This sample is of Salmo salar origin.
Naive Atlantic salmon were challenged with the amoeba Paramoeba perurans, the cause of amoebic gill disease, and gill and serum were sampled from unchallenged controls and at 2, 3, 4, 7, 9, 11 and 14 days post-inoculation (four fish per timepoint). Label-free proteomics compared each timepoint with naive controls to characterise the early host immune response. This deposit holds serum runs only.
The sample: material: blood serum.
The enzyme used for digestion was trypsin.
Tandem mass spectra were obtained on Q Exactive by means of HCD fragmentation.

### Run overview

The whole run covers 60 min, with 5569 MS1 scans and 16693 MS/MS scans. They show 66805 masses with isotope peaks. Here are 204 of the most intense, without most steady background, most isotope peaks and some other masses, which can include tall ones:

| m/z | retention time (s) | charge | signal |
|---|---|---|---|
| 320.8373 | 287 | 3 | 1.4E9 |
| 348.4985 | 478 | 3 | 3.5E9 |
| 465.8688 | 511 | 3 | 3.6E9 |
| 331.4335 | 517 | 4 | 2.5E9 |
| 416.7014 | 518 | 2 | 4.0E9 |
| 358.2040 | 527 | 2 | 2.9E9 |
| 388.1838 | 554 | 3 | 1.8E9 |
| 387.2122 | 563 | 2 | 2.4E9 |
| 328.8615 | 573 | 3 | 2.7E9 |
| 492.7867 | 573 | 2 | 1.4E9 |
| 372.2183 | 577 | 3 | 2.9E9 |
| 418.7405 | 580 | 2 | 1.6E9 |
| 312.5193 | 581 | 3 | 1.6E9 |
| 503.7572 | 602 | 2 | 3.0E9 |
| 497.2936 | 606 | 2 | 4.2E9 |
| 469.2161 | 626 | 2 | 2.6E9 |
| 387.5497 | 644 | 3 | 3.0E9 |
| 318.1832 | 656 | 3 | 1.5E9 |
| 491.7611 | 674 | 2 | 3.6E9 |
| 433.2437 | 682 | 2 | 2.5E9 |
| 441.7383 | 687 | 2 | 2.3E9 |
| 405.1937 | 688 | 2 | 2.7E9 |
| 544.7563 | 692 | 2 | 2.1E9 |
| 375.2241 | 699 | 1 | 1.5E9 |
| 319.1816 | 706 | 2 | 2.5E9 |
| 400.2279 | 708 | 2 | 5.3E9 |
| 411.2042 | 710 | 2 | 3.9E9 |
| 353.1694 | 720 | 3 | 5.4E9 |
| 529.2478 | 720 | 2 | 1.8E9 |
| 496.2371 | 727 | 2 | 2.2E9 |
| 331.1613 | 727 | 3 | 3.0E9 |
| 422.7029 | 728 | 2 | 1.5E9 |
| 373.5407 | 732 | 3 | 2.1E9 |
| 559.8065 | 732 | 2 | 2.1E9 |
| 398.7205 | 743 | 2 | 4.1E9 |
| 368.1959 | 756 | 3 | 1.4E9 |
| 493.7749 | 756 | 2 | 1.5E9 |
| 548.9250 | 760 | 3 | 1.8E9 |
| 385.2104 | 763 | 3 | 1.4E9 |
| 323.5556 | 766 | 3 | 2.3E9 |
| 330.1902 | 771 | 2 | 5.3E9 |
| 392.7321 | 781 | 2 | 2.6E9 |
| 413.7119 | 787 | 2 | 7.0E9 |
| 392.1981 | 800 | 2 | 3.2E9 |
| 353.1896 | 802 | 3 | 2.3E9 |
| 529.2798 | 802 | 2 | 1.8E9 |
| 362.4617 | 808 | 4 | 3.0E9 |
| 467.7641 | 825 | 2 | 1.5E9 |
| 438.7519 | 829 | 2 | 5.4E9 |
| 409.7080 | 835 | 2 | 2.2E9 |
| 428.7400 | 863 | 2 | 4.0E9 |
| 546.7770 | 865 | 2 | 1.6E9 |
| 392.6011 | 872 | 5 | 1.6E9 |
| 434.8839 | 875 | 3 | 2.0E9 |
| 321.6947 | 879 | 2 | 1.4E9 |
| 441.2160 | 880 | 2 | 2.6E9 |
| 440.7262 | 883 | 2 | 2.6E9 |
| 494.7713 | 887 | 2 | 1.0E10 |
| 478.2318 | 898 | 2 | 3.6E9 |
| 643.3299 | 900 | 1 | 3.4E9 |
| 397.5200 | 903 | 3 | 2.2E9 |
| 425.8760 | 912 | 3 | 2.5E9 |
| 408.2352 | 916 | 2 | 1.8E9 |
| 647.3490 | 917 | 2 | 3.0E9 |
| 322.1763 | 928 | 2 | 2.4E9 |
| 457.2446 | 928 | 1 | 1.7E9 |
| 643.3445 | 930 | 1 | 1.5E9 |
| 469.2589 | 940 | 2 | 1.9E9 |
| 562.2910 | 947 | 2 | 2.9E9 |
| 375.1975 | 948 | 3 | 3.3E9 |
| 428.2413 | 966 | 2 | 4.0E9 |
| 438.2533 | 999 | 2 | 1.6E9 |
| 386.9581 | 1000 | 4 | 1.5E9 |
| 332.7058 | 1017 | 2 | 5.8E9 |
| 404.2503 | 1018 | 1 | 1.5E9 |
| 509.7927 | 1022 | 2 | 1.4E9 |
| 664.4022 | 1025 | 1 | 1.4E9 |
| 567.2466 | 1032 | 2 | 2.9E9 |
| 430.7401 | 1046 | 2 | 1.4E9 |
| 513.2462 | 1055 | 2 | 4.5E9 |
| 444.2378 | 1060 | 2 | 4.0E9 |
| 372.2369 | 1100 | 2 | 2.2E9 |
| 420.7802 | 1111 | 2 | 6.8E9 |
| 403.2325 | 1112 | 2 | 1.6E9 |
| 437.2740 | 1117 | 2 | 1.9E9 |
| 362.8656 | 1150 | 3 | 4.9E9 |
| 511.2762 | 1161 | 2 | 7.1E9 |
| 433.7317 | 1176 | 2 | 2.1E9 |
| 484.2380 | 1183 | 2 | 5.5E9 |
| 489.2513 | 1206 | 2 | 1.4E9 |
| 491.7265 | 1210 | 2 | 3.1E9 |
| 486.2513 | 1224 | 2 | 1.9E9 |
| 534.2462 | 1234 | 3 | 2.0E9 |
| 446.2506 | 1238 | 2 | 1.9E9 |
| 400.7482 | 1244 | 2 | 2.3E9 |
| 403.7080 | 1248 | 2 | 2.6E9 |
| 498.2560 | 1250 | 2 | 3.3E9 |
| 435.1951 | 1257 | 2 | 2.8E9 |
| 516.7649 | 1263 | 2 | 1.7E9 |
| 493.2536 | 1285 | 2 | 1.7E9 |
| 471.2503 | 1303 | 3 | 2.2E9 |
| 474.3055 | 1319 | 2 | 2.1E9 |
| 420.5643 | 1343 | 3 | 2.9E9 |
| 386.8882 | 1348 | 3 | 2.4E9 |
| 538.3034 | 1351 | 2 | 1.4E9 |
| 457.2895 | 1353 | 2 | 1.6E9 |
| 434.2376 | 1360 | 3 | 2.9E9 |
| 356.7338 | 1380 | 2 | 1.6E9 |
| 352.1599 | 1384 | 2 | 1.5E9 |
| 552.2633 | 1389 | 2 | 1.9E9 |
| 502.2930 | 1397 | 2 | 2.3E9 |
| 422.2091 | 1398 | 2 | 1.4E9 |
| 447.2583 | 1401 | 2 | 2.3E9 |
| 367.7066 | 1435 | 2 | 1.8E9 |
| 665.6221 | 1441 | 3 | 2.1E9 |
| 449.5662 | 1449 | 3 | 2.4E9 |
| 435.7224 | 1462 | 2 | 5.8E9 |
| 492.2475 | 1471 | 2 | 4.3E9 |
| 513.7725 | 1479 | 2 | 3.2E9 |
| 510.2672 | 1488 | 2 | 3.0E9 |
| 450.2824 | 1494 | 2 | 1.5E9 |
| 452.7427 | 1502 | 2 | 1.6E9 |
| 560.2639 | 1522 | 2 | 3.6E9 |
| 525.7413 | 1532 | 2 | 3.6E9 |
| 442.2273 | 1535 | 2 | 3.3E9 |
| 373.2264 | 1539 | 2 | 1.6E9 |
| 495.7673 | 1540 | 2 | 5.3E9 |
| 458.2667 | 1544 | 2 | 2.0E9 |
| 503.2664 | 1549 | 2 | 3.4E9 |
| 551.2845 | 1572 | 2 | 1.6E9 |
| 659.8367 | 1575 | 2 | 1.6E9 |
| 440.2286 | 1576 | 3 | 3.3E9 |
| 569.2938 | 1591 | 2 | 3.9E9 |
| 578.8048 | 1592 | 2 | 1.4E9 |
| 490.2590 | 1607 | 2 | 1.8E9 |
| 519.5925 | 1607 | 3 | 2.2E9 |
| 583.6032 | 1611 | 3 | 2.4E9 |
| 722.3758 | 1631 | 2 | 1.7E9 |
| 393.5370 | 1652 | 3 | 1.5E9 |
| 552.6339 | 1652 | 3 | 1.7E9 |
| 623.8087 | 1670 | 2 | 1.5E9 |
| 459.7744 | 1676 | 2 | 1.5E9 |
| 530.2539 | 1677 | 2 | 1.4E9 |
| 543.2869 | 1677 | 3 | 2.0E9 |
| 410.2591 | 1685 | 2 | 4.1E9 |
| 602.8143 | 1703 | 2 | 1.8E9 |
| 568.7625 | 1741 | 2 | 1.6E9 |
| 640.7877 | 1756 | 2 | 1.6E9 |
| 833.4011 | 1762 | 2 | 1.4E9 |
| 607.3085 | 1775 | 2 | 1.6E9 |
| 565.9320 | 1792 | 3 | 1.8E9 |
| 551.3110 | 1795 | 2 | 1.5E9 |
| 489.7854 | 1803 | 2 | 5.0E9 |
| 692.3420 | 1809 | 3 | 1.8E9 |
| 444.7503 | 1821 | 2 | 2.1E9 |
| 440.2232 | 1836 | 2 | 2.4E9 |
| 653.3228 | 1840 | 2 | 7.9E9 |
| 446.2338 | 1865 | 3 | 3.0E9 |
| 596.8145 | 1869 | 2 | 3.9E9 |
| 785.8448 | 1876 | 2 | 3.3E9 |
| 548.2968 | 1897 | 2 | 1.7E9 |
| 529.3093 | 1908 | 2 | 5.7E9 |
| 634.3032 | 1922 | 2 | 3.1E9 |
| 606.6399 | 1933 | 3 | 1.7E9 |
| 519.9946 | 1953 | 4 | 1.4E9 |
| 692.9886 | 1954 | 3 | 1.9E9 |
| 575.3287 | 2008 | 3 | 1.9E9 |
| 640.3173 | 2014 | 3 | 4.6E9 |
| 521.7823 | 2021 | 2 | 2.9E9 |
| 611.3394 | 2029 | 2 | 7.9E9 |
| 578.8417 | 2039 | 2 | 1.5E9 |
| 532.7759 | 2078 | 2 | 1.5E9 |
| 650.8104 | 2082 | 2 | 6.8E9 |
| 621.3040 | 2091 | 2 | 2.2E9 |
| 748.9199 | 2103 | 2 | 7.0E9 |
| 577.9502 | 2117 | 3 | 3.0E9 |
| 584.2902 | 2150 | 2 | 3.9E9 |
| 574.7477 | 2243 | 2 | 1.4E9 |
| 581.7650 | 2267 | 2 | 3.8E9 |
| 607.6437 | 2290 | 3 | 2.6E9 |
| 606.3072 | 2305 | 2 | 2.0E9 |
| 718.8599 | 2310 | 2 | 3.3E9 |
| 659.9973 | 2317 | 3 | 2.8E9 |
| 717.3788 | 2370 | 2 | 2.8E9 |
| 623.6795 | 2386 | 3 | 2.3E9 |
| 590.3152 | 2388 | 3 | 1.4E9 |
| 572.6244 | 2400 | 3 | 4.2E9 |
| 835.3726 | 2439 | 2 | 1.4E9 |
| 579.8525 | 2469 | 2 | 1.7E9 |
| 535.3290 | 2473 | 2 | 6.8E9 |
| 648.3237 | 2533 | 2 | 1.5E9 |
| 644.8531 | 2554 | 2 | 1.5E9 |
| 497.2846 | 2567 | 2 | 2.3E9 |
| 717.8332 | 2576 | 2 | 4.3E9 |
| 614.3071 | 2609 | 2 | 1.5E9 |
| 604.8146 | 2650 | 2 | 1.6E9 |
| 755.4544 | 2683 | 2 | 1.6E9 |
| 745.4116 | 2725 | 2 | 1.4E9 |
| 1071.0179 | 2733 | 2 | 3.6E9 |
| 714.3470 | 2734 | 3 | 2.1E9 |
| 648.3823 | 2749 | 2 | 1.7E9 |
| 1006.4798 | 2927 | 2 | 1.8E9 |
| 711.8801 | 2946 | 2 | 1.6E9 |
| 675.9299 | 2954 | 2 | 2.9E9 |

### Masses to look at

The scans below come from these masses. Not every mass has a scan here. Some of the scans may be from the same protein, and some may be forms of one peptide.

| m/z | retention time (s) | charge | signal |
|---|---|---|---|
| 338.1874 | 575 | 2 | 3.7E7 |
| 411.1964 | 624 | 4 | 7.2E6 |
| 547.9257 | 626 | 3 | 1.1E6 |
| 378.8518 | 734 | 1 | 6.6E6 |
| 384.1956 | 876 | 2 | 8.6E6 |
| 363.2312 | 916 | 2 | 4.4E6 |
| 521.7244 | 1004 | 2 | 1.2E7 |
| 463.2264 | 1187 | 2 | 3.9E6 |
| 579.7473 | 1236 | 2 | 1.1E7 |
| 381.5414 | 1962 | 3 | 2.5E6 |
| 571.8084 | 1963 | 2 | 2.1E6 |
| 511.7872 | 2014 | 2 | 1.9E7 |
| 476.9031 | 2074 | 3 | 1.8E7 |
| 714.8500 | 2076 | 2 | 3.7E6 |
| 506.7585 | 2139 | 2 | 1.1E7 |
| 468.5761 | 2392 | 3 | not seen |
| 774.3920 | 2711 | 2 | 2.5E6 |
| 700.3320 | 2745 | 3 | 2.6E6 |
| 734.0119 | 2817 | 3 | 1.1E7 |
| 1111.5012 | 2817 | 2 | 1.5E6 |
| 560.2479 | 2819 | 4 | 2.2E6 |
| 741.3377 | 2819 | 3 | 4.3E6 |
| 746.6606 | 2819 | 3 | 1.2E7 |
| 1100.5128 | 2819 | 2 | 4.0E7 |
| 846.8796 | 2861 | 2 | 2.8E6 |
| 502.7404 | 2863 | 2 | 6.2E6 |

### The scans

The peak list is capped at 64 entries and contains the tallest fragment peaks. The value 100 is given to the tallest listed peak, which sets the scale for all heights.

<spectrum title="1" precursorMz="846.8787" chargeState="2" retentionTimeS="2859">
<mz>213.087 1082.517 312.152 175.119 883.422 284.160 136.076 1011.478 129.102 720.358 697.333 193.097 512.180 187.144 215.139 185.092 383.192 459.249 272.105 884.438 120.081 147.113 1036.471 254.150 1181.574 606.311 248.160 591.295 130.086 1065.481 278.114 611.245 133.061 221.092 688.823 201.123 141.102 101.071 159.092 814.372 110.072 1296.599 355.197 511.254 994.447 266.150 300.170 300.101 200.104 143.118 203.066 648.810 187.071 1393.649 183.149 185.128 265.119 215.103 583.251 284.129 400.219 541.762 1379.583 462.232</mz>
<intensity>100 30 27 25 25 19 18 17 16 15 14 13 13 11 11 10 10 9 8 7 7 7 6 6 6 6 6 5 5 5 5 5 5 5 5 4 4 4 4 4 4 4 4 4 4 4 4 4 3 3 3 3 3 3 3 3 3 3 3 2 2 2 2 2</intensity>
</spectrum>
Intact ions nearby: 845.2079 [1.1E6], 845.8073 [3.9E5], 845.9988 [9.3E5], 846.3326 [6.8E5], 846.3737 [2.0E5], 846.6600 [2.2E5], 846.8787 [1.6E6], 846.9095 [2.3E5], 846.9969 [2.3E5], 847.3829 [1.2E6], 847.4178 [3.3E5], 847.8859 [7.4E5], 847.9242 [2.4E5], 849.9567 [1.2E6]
Peak identities: 175.119: y_1 +R, 459.249: y_3 +FH, 606.311: y_4 +F, 720.358: y_5 +N, 883.422: y_6 +Y, 1011.478: y_7 +Q, 1082.517: y_8 +A, 541.762: y_8²⁺, 1181.574: y_9 +V, 591.295: y_9²⁺, 1296.599: y_10 +D, 648.810: y_10²⁺, 1393.649: y_11 +P, 697.333: y_11²⁺, 300.101: b_3 +C[Pyro-carbamidomethyl]GV, 512.180: b_5 +PD, 611.245: b_6 +V, 994.447: y_7-NH3, 1065.481: y_8-NH3, 688.823: y_11-NH3²⁺, 272.105: a_3, 583.251: a_6, 185.092: internal-PD-CO, 200.104: internal-AQ, 213.087: internal-PD, 215.103: internal-DV, 254.150: internal-GVP, 278.114: internal-YN, 383.192: internal-PDVA, 462.232: internal-VAQY, 511.254: internal-PDVAQ, 101.071: Imm-Q, 110.072: Imm-H, 120.081: Imm-F, 136.076: Imm-Y
Matches:
- C[Pyro-carbamidomethyl]GVPDVAQYNFFHR	0.70
- none of these	0.30
From: 72 kDa type IV collagenase (LOC106562416, A0A1S3KVU5), if the peptide is right

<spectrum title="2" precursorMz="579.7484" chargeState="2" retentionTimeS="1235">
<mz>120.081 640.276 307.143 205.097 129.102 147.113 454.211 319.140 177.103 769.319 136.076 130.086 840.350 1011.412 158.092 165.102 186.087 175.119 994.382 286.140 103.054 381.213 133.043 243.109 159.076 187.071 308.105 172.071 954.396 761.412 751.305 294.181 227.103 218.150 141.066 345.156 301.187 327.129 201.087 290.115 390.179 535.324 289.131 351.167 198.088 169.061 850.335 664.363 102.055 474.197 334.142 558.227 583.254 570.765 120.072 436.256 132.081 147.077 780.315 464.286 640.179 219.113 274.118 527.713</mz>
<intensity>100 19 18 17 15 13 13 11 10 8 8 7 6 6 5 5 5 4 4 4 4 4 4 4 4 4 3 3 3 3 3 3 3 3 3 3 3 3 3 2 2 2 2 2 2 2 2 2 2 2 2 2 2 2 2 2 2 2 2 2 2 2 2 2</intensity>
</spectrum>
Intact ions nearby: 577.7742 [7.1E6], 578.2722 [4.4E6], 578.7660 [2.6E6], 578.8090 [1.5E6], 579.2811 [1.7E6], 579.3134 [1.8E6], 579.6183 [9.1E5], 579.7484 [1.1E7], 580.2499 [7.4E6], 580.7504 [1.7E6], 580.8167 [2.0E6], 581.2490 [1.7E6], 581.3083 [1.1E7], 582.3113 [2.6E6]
Peak identities: 147.113: y_1 +K, 307.143: y_2 +C[Carbamidomethyl], 454.211: y_3 +F, 583.254: y_4 +E, 640.276: y_5 +G, 769.319: y_6 +E, 840.350: y_7 +A, 954.396: y_8 +N, 1011.412: y_9 +G, 205.097: b_2 +FG, 319.140: b_3 +N, 390.179: b_4 +A, 129.102: y_1-H2O, 130.086: y_1-NH3, 289.131: y_2-H2O, 290.115: y_2-NH3, 751.305: y_6-H2O, 558.227: b_6-H2O, 177.103: a_2, 158.092: internal-NA-CO, 159.076: internal-EG-CO, 169.061: internal-EG-H2O, 172.071: internal-GN, 186.087: internal-NA, 187.071: internal-EG, 201.087: internal-AE, 243.109: internal-GNA, 308.105: internal-FC[Carbamidomethyl], 334.142: internal-GEF, 102.055: Imm-E, 120.081: Imm-F, 133.043: Imm-C(cam)
Matches:
- FGNAEGEFC[Carbamidomethyl]K	0.99
From: 72 kDa type IV collagenase (LOC106562416, A0A1S3KVU5)

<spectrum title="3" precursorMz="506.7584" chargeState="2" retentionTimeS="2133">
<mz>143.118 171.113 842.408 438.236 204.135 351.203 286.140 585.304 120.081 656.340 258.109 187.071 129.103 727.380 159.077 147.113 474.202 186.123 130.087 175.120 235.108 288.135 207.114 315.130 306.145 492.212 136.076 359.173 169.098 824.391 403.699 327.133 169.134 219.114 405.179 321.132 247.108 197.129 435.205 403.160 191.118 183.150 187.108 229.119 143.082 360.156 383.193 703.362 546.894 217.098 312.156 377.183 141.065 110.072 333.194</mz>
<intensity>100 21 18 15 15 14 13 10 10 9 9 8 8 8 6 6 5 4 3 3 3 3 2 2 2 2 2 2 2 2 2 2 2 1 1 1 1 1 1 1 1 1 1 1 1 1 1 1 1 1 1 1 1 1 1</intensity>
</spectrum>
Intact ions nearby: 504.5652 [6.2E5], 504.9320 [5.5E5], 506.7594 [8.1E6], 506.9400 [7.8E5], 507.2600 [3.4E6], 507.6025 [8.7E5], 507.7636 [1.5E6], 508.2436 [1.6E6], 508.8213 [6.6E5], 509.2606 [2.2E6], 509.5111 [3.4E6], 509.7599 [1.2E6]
Peak identities: 147.113: y_1 +K, 204.135: y_2 +G, 351.203: y_3 +F, 438.236: y_4 +S, 585.304: y_5 +F, 656.340: y_6 +A, 727.380: y_7 +A, 842.408: y_8 +D, 171.113: b_2 +GI, 286.140: b_3 +D, 129.103: y_1-H2O, 130.087: y_1-NH3, 186.123: y_2-H2O, 187.108: y_2-NH3, 333.194: y_3-H2O, 824.391: y_8-H2O, 143.118: a_2, 143.082: internal-AA, 159.077: internal-DA-CO, 187.071: internal-DA, 191.118: internal-AF-CO, 207.114: internal-FS-CO, 217.098: internal-FS-H2O, 219.114: internal-AF, 229.119: internal-ID, 235.108: internal-FS, 258.109: internal-DAA, 288.135: internal-AFS-H2O, 306.145: internal-AFS, 377.183: internal-AAFS, 405.179: internal-DAAF, 120.081: Imm-F
Matches:
- GIDAAFSFGK	0.99
From: 72 kDa type IV collagenase (LOC106562416, A0A1S3KVU5)

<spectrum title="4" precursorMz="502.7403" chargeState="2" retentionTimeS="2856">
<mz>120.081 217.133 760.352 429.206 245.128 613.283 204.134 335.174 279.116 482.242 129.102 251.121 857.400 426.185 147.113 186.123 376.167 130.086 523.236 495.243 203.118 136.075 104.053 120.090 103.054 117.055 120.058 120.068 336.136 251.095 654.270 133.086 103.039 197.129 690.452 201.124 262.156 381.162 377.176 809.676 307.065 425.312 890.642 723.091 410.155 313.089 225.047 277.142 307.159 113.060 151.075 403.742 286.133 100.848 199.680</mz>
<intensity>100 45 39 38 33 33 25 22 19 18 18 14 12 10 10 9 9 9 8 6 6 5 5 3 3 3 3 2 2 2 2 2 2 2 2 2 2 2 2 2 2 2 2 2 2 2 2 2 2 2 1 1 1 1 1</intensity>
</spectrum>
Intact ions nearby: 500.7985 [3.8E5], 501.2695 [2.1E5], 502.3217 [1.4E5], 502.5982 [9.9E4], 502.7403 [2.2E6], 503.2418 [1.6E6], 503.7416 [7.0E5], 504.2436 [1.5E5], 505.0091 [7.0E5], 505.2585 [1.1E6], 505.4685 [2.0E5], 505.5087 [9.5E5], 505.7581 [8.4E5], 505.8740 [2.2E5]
Peak identities: 147.113: y_1 +K, 204.134: y_2 +G, 335.174: y_3 +M, 482.242: y_4 +F, 613.283: y_5 +M, 760.352: y_6 +F, 857.400: y_7 +P, 429.206: y_7²⁺, 245.128: b_2 +FP, 523.236: b_4 +FM, 129.102: y_1-H2O, 130.086: y_1-NH3, 186.123: y_2-H2O, 217.133: a_2, 495.243: a_4, 251.121: internal-FM-CO, 279.116: internal-FM, 336.136: internal-FMG, 376.167: internal-PFM, 410.155: internal-MFM, 426.185: internal-FMF, 104.053: Imm-M, 120.081: Imm-F
Matches:
- FPFMFMGK	0.99
From: 72 kDa type IV collagenase (LOC106562416, A0A1S3KVU5)

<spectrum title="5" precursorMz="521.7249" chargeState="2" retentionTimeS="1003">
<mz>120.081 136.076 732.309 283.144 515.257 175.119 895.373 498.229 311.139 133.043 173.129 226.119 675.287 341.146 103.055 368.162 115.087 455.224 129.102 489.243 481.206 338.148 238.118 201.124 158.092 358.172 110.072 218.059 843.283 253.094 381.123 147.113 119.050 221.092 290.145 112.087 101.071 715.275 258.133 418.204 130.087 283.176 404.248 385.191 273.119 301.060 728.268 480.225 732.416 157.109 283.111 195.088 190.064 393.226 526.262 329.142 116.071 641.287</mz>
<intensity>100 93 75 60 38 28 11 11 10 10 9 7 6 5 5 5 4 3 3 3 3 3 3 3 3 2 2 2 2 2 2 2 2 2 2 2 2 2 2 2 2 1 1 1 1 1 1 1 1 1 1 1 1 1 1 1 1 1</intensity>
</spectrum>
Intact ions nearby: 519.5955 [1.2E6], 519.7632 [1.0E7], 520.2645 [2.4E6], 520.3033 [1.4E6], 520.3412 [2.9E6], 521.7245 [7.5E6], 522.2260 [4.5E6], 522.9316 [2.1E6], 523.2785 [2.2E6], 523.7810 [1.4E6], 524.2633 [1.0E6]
Peak identities: 175.119: y_1 +R, 290.145: y_2 +D, 418.204: y_3 +Q, 515.257: y_4 +P, 258.133: y_4²⁺, 675.287: y_5 +C[Carbamidomethyl], 338.148: y_5²⁺, 732.309: y_6 +G, 895.373: y_7 +Y, 311.139: b_2 +FY, 368.162: b_3 +G, 157.109: y_1-H2O, 158.092: y_1-NH3, 273.119: y_2-NH3, 498.229: y_4-NH3, 329.142: y_5-H2O²⁺, 283.144: a_2, 190.064: internal-GC[Carbamidomethyl]-CO, 218.059: internal-GC[Carbamidomethyl], 221.092: internal-YG, 226.119: internal-PQ, 341.146: internal-PQD, 381.123: internal-YGC[Carbamidomethyl], 101.071: Imm-Q, 112.087: Imm-R-NH3, 120.081: Imm-F, 133.043: Imm-C(cam), 136.076: Imm-Y
Matches:
- FYGC[Carbamidomethyl]PQDR	0.99
From: 72 kDa type IV collagenase (LOC106562416, A0A1S3KVU5)

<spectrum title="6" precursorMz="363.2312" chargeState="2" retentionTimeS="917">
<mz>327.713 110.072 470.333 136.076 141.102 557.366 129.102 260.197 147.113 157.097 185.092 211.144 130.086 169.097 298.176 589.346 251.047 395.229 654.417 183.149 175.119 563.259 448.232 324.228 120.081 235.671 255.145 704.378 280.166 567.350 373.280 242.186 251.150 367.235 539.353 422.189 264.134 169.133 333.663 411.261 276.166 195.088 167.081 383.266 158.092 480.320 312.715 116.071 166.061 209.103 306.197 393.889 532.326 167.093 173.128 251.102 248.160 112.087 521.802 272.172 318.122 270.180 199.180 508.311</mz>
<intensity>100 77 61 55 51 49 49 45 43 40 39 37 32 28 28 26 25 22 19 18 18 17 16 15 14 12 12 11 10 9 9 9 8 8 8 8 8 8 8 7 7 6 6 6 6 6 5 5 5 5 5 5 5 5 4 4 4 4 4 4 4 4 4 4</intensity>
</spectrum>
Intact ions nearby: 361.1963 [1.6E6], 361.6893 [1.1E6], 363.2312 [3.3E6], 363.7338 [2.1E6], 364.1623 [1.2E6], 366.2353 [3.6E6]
Peak identities: 147.113: y_1 +K, 260.197: y_2 +I, 373.280: y_3 +I, 470.333: y_4 +P, 235.671: y_4²⁺, 557.366: y_5 +S, 654.417: y_6 +P, 327.713: y_6²⁺, 169.097: b_2 +AP, 129.102: y_1-H2O, 130.086: y_1-NH3, 242.186: y_2-H2O, 539.353: y_5-H2O, 270.180: y_5-H2O²⁺, 141.102: a_2, 280.166: internal-SPI-H2O, 298.176: internal-SPI, 324.228: internal-PII, 395.229: internal-PSPI, 411.261: internal-SPII, 508.311: internal-PSPII
Matches:
- APSPIIK	0.99
From: 72 kDa type IV collagenase (LOC106562416, A0A1S3KVU5)

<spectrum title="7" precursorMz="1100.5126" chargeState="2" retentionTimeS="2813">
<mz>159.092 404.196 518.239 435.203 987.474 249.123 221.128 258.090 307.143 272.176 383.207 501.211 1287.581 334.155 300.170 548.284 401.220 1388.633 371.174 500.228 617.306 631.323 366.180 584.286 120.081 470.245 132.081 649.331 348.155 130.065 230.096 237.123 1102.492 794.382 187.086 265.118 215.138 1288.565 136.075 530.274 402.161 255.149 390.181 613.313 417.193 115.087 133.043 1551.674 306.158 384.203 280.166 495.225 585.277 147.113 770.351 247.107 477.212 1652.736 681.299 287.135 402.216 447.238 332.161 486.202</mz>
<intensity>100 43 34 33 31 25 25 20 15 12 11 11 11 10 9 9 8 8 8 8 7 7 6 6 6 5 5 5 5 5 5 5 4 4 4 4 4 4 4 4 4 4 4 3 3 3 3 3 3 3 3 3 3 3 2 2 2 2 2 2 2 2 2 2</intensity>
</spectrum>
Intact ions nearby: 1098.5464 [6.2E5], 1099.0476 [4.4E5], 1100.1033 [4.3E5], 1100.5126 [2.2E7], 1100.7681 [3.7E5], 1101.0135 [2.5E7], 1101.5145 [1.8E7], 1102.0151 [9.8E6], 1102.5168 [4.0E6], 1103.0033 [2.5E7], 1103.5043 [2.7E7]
Peak identities: 147.113: y_1 +K, 307.143: y_2 +C[Carbamidomethyl], 404.196: y_3 +P, 518.239: y_4 +N, 617.306: y_5 +V, 987.474: y_8 +PC[Carbamidomethyl]L, 1102.492: y_9 +D, 1287.581: y_11 +GQ, 1388.633: y_12 +T, 1652.736: y_14 +TY, 249.123: b_2 +TF, 435.203: b_3 +W, 548.284: b_4 +L, 649.331: b_5 +T, 500.228: y_4-H2O, 501.211: y_4-NH3, 417.193: b_3-H2O, 530.274: b_4-H2O, 631.323: b_5-H2O, 794.382: b_6-H2O, 221.128: a_2, 215.138: internal-LT, 230.096: internal-PC[Carbamidomethyl]-CO, 237.123: internal-TY-CO, 247.107: internal-TY-H2O, 258.090: internal-PC[Carbamidomethyl], 265.118: internal-TY, 272.176: internal-WL-CO, 287.135: internal-TGQ, 300.170: internal-WL, 306.158: internal-FW-CO, 334.155: internal-FW, 371.174: internal-PC[Carbamidomethyl]L, 383.207: internal-WLT-H2O, 401.220: internal-WLT, 402.161: internal-TGQD, 447.238: internal-FWL, 470.245: internal-PC[Carbamidomethyl]LV, 486.202: internal-DPC[Carbamidomethyl]L, 584.286: internal-PC[Carbamidomethyl]LVN, 120.081: Imm-F, 133.043: Imm-C(cam), 136.075: Imm-Y, 159.092: Imm-W
Matches:
- TFWLTYTGQDPC[Carbamidomethyl]LVNPC[Carbamidomethyl]K	0.99
From: Coagulation factor VIIi (f7i, A0ABM3D8P3)

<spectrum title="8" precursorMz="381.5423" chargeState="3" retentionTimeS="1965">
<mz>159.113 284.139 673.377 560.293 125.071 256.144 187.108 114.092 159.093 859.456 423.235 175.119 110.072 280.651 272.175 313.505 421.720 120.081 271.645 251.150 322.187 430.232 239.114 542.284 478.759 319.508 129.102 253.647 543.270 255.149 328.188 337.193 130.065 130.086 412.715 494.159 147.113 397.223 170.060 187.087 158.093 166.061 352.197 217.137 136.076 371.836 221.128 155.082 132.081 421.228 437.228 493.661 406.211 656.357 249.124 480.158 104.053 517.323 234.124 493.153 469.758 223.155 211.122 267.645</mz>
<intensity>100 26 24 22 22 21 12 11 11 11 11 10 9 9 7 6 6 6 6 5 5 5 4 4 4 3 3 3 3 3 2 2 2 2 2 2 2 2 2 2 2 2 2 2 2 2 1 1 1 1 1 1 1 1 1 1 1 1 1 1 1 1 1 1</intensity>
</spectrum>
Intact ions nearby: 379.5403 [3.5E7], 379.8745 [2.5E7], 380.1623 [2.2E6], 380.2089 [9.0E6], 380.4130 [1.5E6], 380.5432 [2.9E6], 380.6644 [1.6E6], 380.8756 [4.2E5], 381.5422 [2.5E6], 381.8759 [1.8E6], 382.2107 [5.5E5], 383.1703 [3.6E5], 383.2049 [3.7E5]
Peak identities: 175.119: y_1 +R, 322.187: y_2 +F, 423.235: y_3 +T, 560.293: y_4 +H, 280.651: y_4²⁺, 673.377: y_5 +I, 337.193: y_5²⁺, 859.456: y_6 +W, 430.232: y_6²⁺, 478.759: y_7²⁺ +P, 319.508: y_7³⁺, 187.108: b_2 +SV, 158.093: y_1-NH3, 406.211: y_3-NH3, 542.284: y_4-H2O, 543.270: y_4-NH3, 271.645: y_4-H2O²⁺, 656.357: y_5-NH3, 328.188: y_5-H2O²⁺, 421.228: y_6-H2O²⁺, 421.720: y_6-NH3²⁺, 469.758: y_7-H2O²⁺, 159.113: a_2, 221.128: internal-TF-CO, 223.155: internal-IH-CO, 239.114: internal-HT, 249.124: internal-TF, 251.150: internal-IH, 256.144: internal-PW-CO, 284.139: internal-PW, 352.197: internal-IHT, 397.223: internal-PWI, 437.228: internal-WIH, 110.072: Imm-H, 120.081: Imm-F, 159.093: Imm-W
Matches:
- SVPWIHTFR	0.99
From: Dermatopontin (dpt, A0A1S3MQE7)

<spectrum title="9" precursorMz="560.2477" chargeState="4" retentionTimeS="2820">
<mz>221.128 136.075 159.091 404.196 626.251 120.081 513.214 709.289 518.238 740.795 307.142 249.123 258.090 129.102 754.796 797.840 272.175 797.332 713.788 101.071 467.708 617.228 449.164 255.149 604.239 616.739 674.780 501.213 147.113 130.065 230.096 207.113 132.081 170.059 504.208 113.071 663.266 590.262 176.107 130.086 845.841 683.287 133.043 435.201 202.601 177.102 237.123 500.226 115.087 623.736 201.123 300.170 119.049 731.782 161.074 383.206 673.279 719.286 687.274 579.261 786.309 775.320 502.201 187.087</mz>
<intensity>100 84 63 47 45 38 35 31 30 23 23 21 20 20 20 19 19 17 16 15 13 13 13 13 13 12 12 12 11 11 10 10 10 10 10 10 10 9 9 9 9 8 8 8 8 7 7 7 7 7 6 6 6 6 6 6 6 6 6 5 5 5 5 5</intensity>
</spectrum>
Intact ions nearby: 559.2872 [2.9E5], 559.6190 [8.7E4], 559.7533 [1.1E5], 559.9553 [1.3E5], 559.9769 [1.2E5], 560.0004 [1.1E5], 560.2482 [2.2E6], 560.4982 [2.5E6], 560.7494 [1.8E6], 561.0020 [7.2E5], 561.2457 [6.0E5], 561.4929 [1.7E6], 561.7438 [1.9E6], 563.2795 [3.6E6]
Compared with scan 7, this peptide measures about 37.95 Da heavier. Recurring here: scan 7's b_2, b_3, y_1, y_2, y_3 and y_4.
Peak identities: 147.113: y_1 +K, 307.142: y_2 +C[Carbamidomethyl], 404.196: y_3 +P, 202.601: y_3²⁺, 518.238: y_4 +N, 663.266: y_11²⁺, 713.788: y_12²⁺ +T, 845.841: y_14²⁺ +TY, 249.123: b_2 +TF, 435.201: b_3 +W, 129.102: y_1-H2O, 130.086: y_1-NH3, 500.226: y_4-H2O, 501.213: y_4-NH3, 786.309: y_13-H2O²⁺, 221.128: a_2, 230.096: internal-PC[Carbamidomethyl]-CO, 258.090: internal-PC[Carbamidomethyl], 272.175: internal-WL-CO, 300.170: internal-WL, 101.071: Imm-Q, 120.081: Imm-F, 133.043: Imm-C(cam), 136.075: Imm-Y, 159.091: Imm-W
Matches:
- TFWLTYTGQDPC[Carbamidomethyl]LVNPC[Carbamidomethyl]K with a calcium ion in place of two protons (+37.947 Da); the site is not settled	0.90
From: Coagulation factor VIIi (f7i, A0ABM3D8P3)

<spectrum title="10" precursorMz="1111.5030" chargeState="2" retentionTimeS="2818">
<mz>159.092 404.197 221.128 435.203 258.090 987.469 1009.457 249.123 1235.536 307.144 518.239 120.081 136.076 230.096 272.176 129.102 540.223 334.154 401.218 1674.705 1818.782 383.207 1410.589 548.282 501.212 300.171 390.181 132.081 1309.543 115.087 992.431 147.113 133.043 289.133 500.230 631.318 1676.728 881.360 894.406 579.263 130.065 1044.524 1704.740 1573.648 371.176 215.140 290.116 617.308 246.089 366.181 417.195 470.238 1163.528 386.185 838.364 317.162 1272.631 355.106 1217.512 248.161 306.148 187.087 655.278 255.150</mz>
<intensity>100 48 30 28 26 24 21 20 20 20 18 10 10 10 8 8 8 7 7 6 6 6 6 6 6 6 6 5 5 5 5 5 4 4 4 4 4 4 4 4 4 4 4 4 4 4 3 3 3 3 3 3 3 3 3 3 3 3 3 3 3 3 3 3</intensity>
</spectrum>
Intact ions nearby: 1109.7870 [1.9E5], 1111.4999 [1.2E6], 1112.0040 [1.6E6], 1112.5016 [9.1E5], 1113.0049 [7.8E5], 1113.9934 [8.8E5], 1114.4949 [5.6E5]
Relative to scan 7, the neutral mass is about 21.98 Da heavier. Recurring here: scan 7's b_3, b_4, y_1, y_2, y_3, y_4, y_5 and y_8. Shifted by that mass: scan 7's y_11 to 1309.543, y_12 to 1410.589, y_14 to 1674.705.
Peak identities: 147.113: y_1 +K, 307.144: y_2 +C[Carbamidomethyl], 404.197: y_3 +P, 518.239: y_4 +N, 617.308: y_5 +V, 987.469: y_8 +PC[Carbamidomethyl]L, 1309.543: y_11 +GQD[Cation:Na], 655.278: y_11²⁺, 1410.589: y_12 +T, 1573.648: y_13 +Y, 1674.705: y_14 +T, 894.406: y_15²⁺ +L, 249.123: b_2 +TF, 435.203: b_3 +W, 548.282: b_4 +L, 1235.536: b_10, 1704.740: b_14, 1818.782: b_15 +N, 129.102: y_1-H2O, 289.133: y_2-H2O, 290.116: y_2-NH3, 386.185: y_3-H2O, 500.230: y_4-H2O, 501.212: y_4-NH3, 417.195: b_3-H2O, 631.318: b_5-H2O, 1217.512: b_10-H2O, 221.128: a_2, 215.140: internal-LT, 230.096: internal-PC[Carbamidomethyl]-CO, 258.090: internal-PC[Carbamidomethyl], 272.176: internal-WL-CO, 300.171: internal-WL, 334.154: internal-FW, 371.176: internal-PC[Carbamidomethyl]L, 383.207: internal-WLT-H2O, 401.218: internal-WLT, 470.238: internal-PC[Carbamidomethyl]LV, 120.081: Imm-F, 133.043: Imm-C(cam), 136.076: Imm-Y, 159.092: Imm-W
Matches:
- TFWLTYTGQDPC[Carbamidomethyl]LVNPC[Carbamidomethyl]K, carrying a sodium ion in place of a proton (+21.982 Da) at an undetermined site	0.90
From: Coagulation factor VIIi (f7i, A0ABM3D8P3)

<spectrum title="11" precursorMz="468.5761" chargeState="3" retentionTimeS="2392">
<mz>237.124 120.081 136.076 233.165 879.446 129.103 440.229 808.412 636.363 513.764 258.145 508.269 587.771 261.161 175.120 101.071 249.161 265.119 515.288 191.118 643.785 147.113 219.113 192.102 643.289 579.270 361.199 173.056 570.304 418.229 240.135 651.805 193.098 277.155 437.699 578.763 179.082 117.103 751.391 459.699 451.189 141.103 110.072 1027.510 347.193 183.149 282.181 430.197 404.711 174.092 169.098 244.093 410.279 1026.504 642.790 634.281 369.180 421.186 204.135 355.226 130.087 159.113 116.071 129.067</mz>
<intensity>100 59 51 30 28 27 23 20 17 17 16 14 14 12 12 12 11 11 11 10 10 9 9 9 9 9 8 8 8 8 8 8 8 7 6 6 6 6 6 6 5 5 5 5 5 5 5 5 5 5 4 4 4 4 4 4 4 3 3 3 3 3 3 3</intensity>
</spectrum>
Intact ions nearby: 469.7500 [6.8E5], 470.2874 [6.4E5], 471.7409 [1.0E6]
Peak identities: 175.120: y_1 +R, 361.199: y_2 +W, 508.269: y_3 +F, 636.363: y_4 +K, 751.391: y_5 +D, 808.412: y_6 +G, 404.711: y_6²⁺, 879.446: y_7 +A, 440.229: y_7²⁺, 513.764: y_8²⁺ +F, 570.304: y_9²⁺ +L, 265.119: b_2 +TY, 237.124: a_2, 101.071: internal-AG-CO, 129.067: internal-AG, 173.056: internal-GD, 191.118: internal-FA-CO, 219.113: internal-FA, 233.165: internal-LF-CO, 244.093: internal-AGD, 249.161: internal-YL-CO, 261.161: internal-LF, 277.155: internal-YL, 120.081: Imm-F, 136.076: Imm-Y
Matches:
- TYLFAGDKFWR	0.99
From: 72 kDa type IV collagenase (LOC106562416, A0A1S3KVU5)

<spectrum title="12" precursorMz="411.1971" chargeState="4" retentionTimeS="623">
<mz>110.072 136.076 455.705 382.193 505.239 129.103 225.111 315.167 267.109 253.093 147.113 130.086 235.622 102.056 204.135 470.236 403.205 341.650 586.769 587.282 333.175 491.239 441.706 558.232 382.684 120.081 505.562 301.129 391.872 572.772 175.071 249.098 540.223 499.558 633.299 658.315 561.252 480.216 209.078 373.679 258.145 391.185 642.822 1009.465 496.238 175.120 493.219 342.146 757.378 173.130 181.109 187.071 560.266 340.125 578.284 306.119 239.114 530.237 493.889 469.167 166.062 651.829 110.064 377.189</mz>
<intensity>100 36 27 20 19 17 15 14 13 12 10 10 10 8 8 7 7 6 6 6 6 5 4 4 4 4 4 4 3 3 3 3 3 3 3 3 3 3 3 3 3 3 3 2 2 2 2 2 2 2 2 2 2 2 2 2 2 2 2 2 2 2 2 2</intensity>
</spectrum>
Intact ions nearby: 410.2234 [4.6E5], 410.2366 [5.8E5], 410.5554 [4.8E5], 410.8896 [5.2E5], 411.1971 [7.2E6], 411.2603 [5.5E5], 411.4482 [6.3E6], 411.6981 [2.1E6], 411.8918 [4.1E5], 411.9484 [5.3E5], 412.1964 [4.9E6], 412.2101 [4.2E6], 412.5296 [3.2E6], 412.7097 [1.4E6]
Peak identities: 147.113: y_1 +K, 204.135: y_2 +G, 333.175: y_3 +E, 470.236: y_4 +H, 235.622: y_4²⁺, 633.299: y_5 +Y, 391.872: y_10³⁺, 651.829: y_11²⁺ +E, 253.093: b_2 +HD, 340.125: b_3 +S, 469.167: b_4 +E, 341.650: b_6²⁺ +GR, 391.185: b_7²⁺ +V, 455.705: b_8²⁺ +E, 1009.465: b_9 +V, 505.239: b_9²⁺, 586.769: b_10²⁺ +Y, 480.216: b_12³⁺ +HE, 129.103: y_1-H2O, 130.086: y_1-NH3, 315.167: y_3-H2O, 642.822: y_11-H2O²⁺, 496.238: b_9-H2O²⁺, 187.071: internal-EG, 239.114: internal-HE-CO, 249.098: internal-HE-H2O, 267.109: internal-HE, 301.129: internal-YH, 102.056: Imm-E, 110.072: Imm-H, 136.076: Imm-Y
Matches:
- HDSEGRVEVYHEGK	0.99
From: Galectin-3-binding protein (LG3BP, B5X3W8)

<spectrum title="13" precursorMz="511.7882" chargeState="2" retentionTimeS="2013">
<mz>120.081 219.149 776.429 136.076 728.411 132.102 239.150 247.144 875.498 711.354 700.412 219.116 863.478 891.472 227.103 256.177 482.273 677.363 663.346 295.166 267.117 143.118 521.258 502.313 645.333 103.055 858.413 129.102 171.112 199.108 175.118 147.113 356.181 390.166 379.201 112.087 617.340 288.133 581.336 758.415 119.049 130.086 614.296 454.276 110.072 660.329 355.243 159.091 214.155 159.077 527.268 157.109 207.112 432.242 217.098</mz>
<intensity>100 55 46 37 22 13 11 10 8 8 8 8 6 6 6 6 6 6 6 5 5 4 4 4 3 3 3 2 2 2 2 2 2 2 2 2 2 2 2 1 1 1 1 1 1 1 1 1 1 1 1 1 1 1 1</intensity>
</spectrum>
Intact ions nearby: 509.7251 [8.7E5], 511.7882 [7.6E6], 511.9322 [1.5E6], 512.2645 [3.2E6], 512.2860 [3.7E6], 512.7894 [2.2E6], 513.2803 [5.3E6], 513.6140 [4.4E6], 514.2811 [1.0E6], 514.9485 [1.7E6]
Peak identities: 132.102: y_1 +I, 295.166: y_2 +Y, 521.258: y_4 +PE, 677.363: y_5 +R, 776.429: y_6 +V, 875.498: y_7 +V, 247.144: b_2 +FV, 502.313: b_4 +VR, 728.411: b_6 +PE, 891.472: b_7 +Y, 660.329: y_5-NH3, 758.415: y_6-H2O, 219.149: a_2, 700.412: a_6, 863.478: a_7, 199.108: internal-PE-CO, 227.103: internal-PE, 256.177: internal-VR, 355.243: internal-VVR, 390.166: internal-PEY, 482.273: internal-VRPE, 112.087: Imm-R-NH3, 120.081: Imm-F, 136.076: Imm-Y
Matches:
- FVVRPEYI	0.99
From: Galectin-3-binding protein (LG3BP, B5X3W8)

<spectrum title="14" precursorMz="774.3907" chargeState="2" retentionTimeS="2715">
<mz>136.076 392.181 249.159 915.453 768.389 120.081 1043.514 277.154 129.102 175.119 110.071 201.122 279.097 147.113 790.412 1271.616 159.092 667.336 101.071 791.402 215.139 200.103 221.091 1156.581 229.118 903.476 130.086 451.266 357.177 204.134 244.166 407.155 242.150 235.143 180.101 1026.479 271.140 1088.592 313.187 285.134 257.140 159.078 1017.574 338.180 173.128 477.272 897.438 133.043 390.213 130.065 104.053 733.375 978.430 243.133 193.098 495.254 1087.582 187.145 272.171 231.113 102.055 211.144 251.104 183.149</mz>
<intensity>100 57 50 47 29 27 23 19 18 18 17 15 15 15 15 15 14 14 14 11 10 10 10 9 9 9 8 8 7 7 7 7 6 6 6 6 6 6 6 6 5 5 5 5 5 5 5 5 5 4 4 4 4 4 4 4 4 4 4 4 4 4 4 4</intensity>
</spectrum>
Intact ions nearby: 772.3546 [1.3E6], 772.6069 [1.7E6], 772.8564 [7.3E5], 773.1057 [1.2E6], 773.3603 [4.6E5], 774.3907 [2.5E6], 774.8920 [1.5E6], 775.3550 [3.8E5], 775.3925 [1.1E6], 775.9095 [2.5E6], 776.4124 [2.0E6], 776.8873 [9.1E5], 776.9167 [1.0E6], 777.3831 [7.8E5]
Peak identities: 175.119: y_1 +R, 338.180: y_2 +Y, 451.266: y_3 +L, 667.336: y_5 +SE, 768.389: y_6 +T, 915.453: y_7 +F, 1043.514: y_8 +Q, 1271.616: y_10 +DL, 277.154: b_2 +LY, 392.181: b_3 +D, 897.438: y_7-H2O, 1026.479: y_8-NH3, 249.159: a_2, 201.122: internal-DL-CO, 215.139: internal-EL-CO, 229.118: internal-DL, 242.150: internal-LQ, 243.133: internal-EL, 251.104: internal-YD-CO, 279.097: internal-YD, 357.177: internal-DLQ, 101.071: Imm-Q, 102.055: Imm-E, 120.081: Imm-F, 136.076: Imm-Y
Matches:
- LYDLQFTSELYR	0.99
From: Galectin-3-binding protein (LG3BP, B5X3W8)

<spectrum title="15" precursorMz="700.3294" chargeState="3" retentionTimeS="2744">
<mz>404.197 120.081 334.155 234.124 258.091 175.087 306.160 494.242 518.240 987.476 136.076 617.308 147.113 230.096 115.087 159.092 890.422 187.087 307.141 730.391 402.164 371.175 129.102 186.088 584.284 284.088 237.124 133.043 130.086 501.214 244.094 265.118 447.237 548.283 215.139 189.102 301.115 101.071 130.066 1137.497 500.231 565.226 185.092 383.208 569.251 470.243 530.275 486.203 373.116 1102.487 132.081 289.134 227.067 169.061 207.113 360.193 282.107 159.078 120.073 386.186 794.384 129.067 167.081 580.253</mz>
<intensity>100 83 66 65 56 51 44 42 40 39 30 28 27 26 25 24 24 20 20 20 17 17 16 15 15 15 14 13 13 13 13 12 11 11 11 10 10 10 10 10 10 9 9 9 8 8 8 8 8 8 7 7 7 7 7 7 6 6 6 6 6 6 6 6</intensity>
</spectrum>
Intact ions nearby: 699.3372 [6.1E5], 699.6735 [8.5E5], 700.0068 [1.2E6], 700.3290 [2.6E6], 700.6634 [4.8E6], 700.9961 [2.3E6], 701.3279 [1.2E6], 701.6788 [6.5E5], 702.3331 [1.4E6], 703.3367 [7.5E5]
Compared with scan 7, the neutral mass is about 101.04 Da lighter. Shared peaks include that scan's y_1, y_2, y_3, y_4, y_5 and y_8. Moved by the same mass: scan 7's b_3 to 334.155 (b_2 here), b_4 to 447.237 (b_3 here), b_5 to 548.283 (b_4 here).
Peak identities: 147.113: y_1 +K, 307.141: y_2 +C[Carbamidomethyl], 404.197: y_3 +P, 518.240: y_4 +N, 617.308: y_5 +V, 730.391: y_6 +L, 890.422: y_7 +C[Carbamidomethyl], 987.476: y_8 +P, 494.242: y_8²⁺, 334.155: b_2 +FW, 447.237: b_3 +L, 548.283: b_4 +T, 129.102: y_1-H2O, 130.086: y_1-NH3, 289.134: y_2-H2O, 386.186: y_3-H2O, 500.231: y_4-H2O, 501.214: y_4-NH3, 530.275: b_4-H2O, 794.384: b_6-H2O, 306.160: a_2, 159.078: internal-TG, 186.088: internal-GQ, 215.139: internal-LT, 230.096: internal-PC[Carbamidomethyl]-CO, 237.124: internal-TY-CO, 244.094: internal-QD, 258.091: internal-PC[Carbamidomethyl], 265.118: internal-TY, 301.115: internal-GQD, 371.175: internal-PC[Carbamidomethyl]L, 373.116: internal-DPC[Carbamidomethyl], 402.164: internal-TGQD, 470.243: internal-PC[Carbamidomethyl]LV, 486.203: internal-DPC[Carbamidomethyl]L, 584.284: internal-PC[Carbamidomethyl]LVN, 101.071: Imm-Q, 120.081: Imm-F, 133.043: Imm-C(cam), 136.076: Imm-Y, 159.092: Imm-W
Matches:
- FWLTYTGQDPC[Carbamidomethyl]LVNPC[Carbamidomethyl]K	0.99
From: Coagulation factor VIIi (f7i, A0ABM3D8P3)

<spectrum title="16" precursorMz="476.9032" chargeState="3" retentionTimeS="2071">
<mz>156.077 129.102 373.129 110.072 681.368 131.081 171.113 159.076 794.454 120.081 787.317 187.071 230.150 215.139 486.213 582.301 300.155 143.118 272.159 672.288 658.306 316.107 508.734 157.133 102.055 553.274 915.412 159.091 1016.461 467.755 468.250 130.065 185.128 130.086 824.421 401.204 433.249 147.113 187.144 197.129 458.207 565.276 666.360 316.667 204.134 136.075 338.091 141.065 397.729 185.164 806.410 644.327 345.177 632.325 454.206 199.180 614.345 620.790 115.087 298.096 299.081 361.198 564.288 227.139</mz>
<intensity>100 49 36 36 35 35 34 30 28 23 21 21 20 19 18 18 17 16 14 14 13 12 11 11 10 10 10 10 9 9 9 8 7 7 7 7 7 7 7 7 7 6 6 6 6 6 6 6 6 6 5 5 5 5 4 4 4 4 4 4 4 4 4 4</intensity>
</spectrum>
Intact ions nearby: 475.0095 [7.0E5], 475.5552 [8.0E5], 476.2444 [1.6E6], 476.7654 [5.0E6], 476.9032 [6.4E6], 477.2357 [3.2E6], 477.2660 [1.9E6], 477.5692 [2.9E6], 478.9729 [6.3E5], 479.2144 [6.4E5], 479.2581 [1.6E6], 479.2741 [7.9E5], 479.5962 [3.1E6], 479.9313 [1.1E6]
Peak identities: 156.077: y_1 +H, 316.107: y_2 +C[Carbamidomethyl], 373.129: y_3 +G, 486.213: y_4 +L, 672.288: y_5 +W, 787.317: y_6 +D, 915.412: y_7 +K, 458.207: y_7²⁺, 1016.461: y_8 +T, 508.734: y_8²⁺, 565.276: y_9²⁺ +I, 658.306: y_11²⁺ +GE, 171.113: b_2 +LG, 300.155: b_3 +E, 298.096: y_2-H2O, 620.790: y_10-H2O²⁺, 143.118: a_2, 272.159: a_3, 159.076: internal-GE-CO, 187.071: internal-GE, 187.144: internal-IT-CO, 197.129: internal-IT-H2O, 215.139: internal-IT, 230.150: internal-TK, 345.177: internal-TKD, 401.204: internal-GEIT, 102.055: Imm-E, 110.072: Imm-H, 159.091: Imm-W
Matches:
- LGEITKDWLGC[Carbamidomethyl]H	0.99
From: 72 kDa type IV collagenase (LOC106562416, A0A1S3KVU5)

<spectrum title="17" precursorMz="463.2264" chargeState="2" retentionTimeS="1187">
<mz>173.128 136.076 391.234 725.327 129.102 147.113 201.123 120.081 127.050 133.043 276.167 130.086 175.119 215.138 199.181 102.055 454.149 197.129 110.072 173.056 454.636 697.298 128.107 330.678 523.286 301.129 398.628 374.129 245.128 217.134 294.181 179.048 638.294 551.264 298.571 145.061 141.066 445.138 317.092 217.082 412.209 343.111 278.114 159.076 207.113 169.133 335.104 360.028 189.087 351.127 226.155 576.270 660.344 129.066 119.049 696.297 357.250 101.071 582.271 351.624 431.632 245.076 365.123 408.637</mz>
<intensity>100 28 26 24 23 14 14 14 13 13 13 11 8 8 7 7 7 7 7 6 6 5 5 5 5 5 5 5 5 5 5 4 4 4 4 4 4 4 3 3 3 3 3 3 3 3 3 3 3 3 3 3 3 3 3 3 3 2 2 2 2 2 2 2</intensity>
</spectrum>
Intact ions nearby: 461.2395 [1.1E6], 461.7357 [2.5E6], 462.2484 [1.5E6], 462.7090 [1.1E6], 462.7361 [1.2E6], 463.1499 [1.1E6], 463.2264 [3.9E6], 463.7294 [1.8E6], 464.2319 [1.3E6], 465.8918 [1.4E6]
Peak identities: 147.113: y_1 +K, 294.181: y_2 +F, 391.234: y_3 +P, 551.264: y_4 +C[Carbamidomethyl], 638.294: y_5 +S, 725.327: y_6 +S, 201.123: b_2 +SL, 129.102: y_1-H2O, 130.086: y_1-NH3, 173.128: a_2, 217.134: internal-PF-CO, 245.128: internal-PF, 317.092: internal-SSC[Carbamidomethyl]-H2O, 335.104: internal-SSC[Carbamidomethyl], 120.081: Imm-F, 133.043: Imm-C(cam)
Matches:
- SLSSC[Carbamidomethyl]PFK	0.99
From: Galectin-3-binding protein (LG3BP, B5X3W8)

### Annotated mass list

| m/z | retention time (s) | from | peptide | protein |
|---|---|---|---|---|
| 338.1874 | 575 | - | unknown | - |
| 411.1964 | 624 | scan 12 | HDSEGRVEVYHEGK | LG3BP |
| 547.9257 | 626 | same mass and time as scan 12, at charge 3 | HDSEGRVEVYHEGK | LG3BP |
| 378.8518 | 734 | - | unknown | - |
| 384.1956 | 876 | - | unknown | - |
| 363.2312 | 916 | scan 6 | APSPIIK | 72 kDa type IV collagenase (A0A1S3KVU5) |
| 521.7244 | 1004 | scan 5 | FYGC[Carbamidomethyl]PQDR | 72 kDa type IV collagenase (A0A1S3KVU5) |
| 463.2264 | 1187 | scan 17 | SLSSC[Carbamidomethyl]PFK | LG3BP |
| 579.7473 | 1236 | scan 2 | FGNAEGEFC[Carbamidomethyl]K | 72 kDa type IV collagenase (A0A1S3KVU5) |
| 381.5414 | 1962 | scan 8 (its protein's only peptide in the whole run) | SVPWIHTFR | dpt (rests on one peptide) |
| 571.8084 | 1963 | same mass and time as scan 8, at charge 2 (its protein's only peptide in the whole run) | SVPWIHTFR | dpt (rests on one peptide) |
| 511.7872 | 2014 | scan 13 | FVVRPEYI | LG3BP |
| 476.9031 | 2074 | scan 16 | LGEITKDWLGC[Carbamidomethyl]H | 72 kDa type IV collagenase (A0A1S3KVU5) |
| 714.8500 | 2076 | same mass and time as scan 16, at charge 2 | LGEITKDWLGC[Carbamidomethyl]H | 72 kDa type IV collagenase (A0A1S3KVU5) |
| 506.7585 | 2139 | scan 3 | GIDAAFSFGK | 72 kDa type IV collagenase (A0A1S3KVU5) |
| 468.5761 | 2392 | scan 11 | TYLFAGDKFWR | 72 kDa type IV collagenase (A0A1S3KVU5) |
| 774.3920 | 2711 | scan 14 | LYDLQFTSELYR | LG3BP |
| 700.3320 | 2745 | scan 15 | FWLTYTGQDPC[Carbamidomethyl]LVNPC[Carbamidomethyl]K | f7i |
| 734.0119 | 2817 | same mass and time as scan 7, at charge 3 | TFWLTYTGQDPC[Carbamidomethyl]LVNPC[Carbamidomethyl]K | f7i |
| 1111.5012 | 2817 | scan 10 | TFWLTYTGQDPC[Carbamidomethyl]LVNPC[Carbamidomethyl]K + a sodium ion in place of a proton (+21.982 Da) (site open) | f7i |
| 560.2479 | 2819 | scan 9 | TFWLTYTGQDPC[Carbamidomethyl]LVNPC[Carbamidomethyl]K and a calcium ion in place of two protons (+37.947 Da), position not fixed by the fragments | f7i |
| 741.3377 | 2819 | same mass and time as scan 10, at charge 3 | TFWLTYTGQDPC[Carbamidomethyl]LVNPC[Carbamidomethyl]K and a sodium ion in place of a proton (+21.982 Da), position not fixed by the fragments | f7i |
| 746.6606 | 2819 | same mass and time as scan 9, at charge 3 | TFWLTYTGQDPC[Carbamidomethyl]LVNPC[Carbamidomethyl]K and a calcium ion in place of two protons (+37.947 Da), position not fixed by the fragments | f7i |
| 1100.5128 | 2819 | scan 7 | TFWLTYTGQDPC[Carbamidomethyl]LVNPC[Carbamidomethyl]K | f7i |
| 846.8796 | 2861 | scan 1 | C[Pyro-carbamidomethyl]GVPDVAQYNFFHR (uncertain) | 72 kDa type IV collagenase (A0A1S3KVU5), if the peptide is right |
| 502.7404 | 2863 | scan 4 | FPFMFMGK | 72 kDa type IV collagenase (A0A1S3KVU5) |

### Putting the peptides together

- Scans 2, 3, 4, 5, 6, 11 and 16: 7 peptides of 72 kDa type IV collagenase (LOC106562416, A0A1S3KVU5). These scans cover residues 31-37, 58-65, 226-243, 565-574, 578-588 and 648-659 of its 659 residues. Scan 1 may belong here too.
- Scans 7, 9, 10 and 15: 2 peptides of Coagulation factor VIIi (f7i, A0ABM3D8P3). These scans cover residues 76-93 of its 480 residues.
- Scans 12, 13, 14 and 17: 4 peptides of Galectin-3-binding protein (LG3BP, B5X3W8). These scans cover residues 47-60, 115-122, 386-397 and 590-597 of its 597 residues.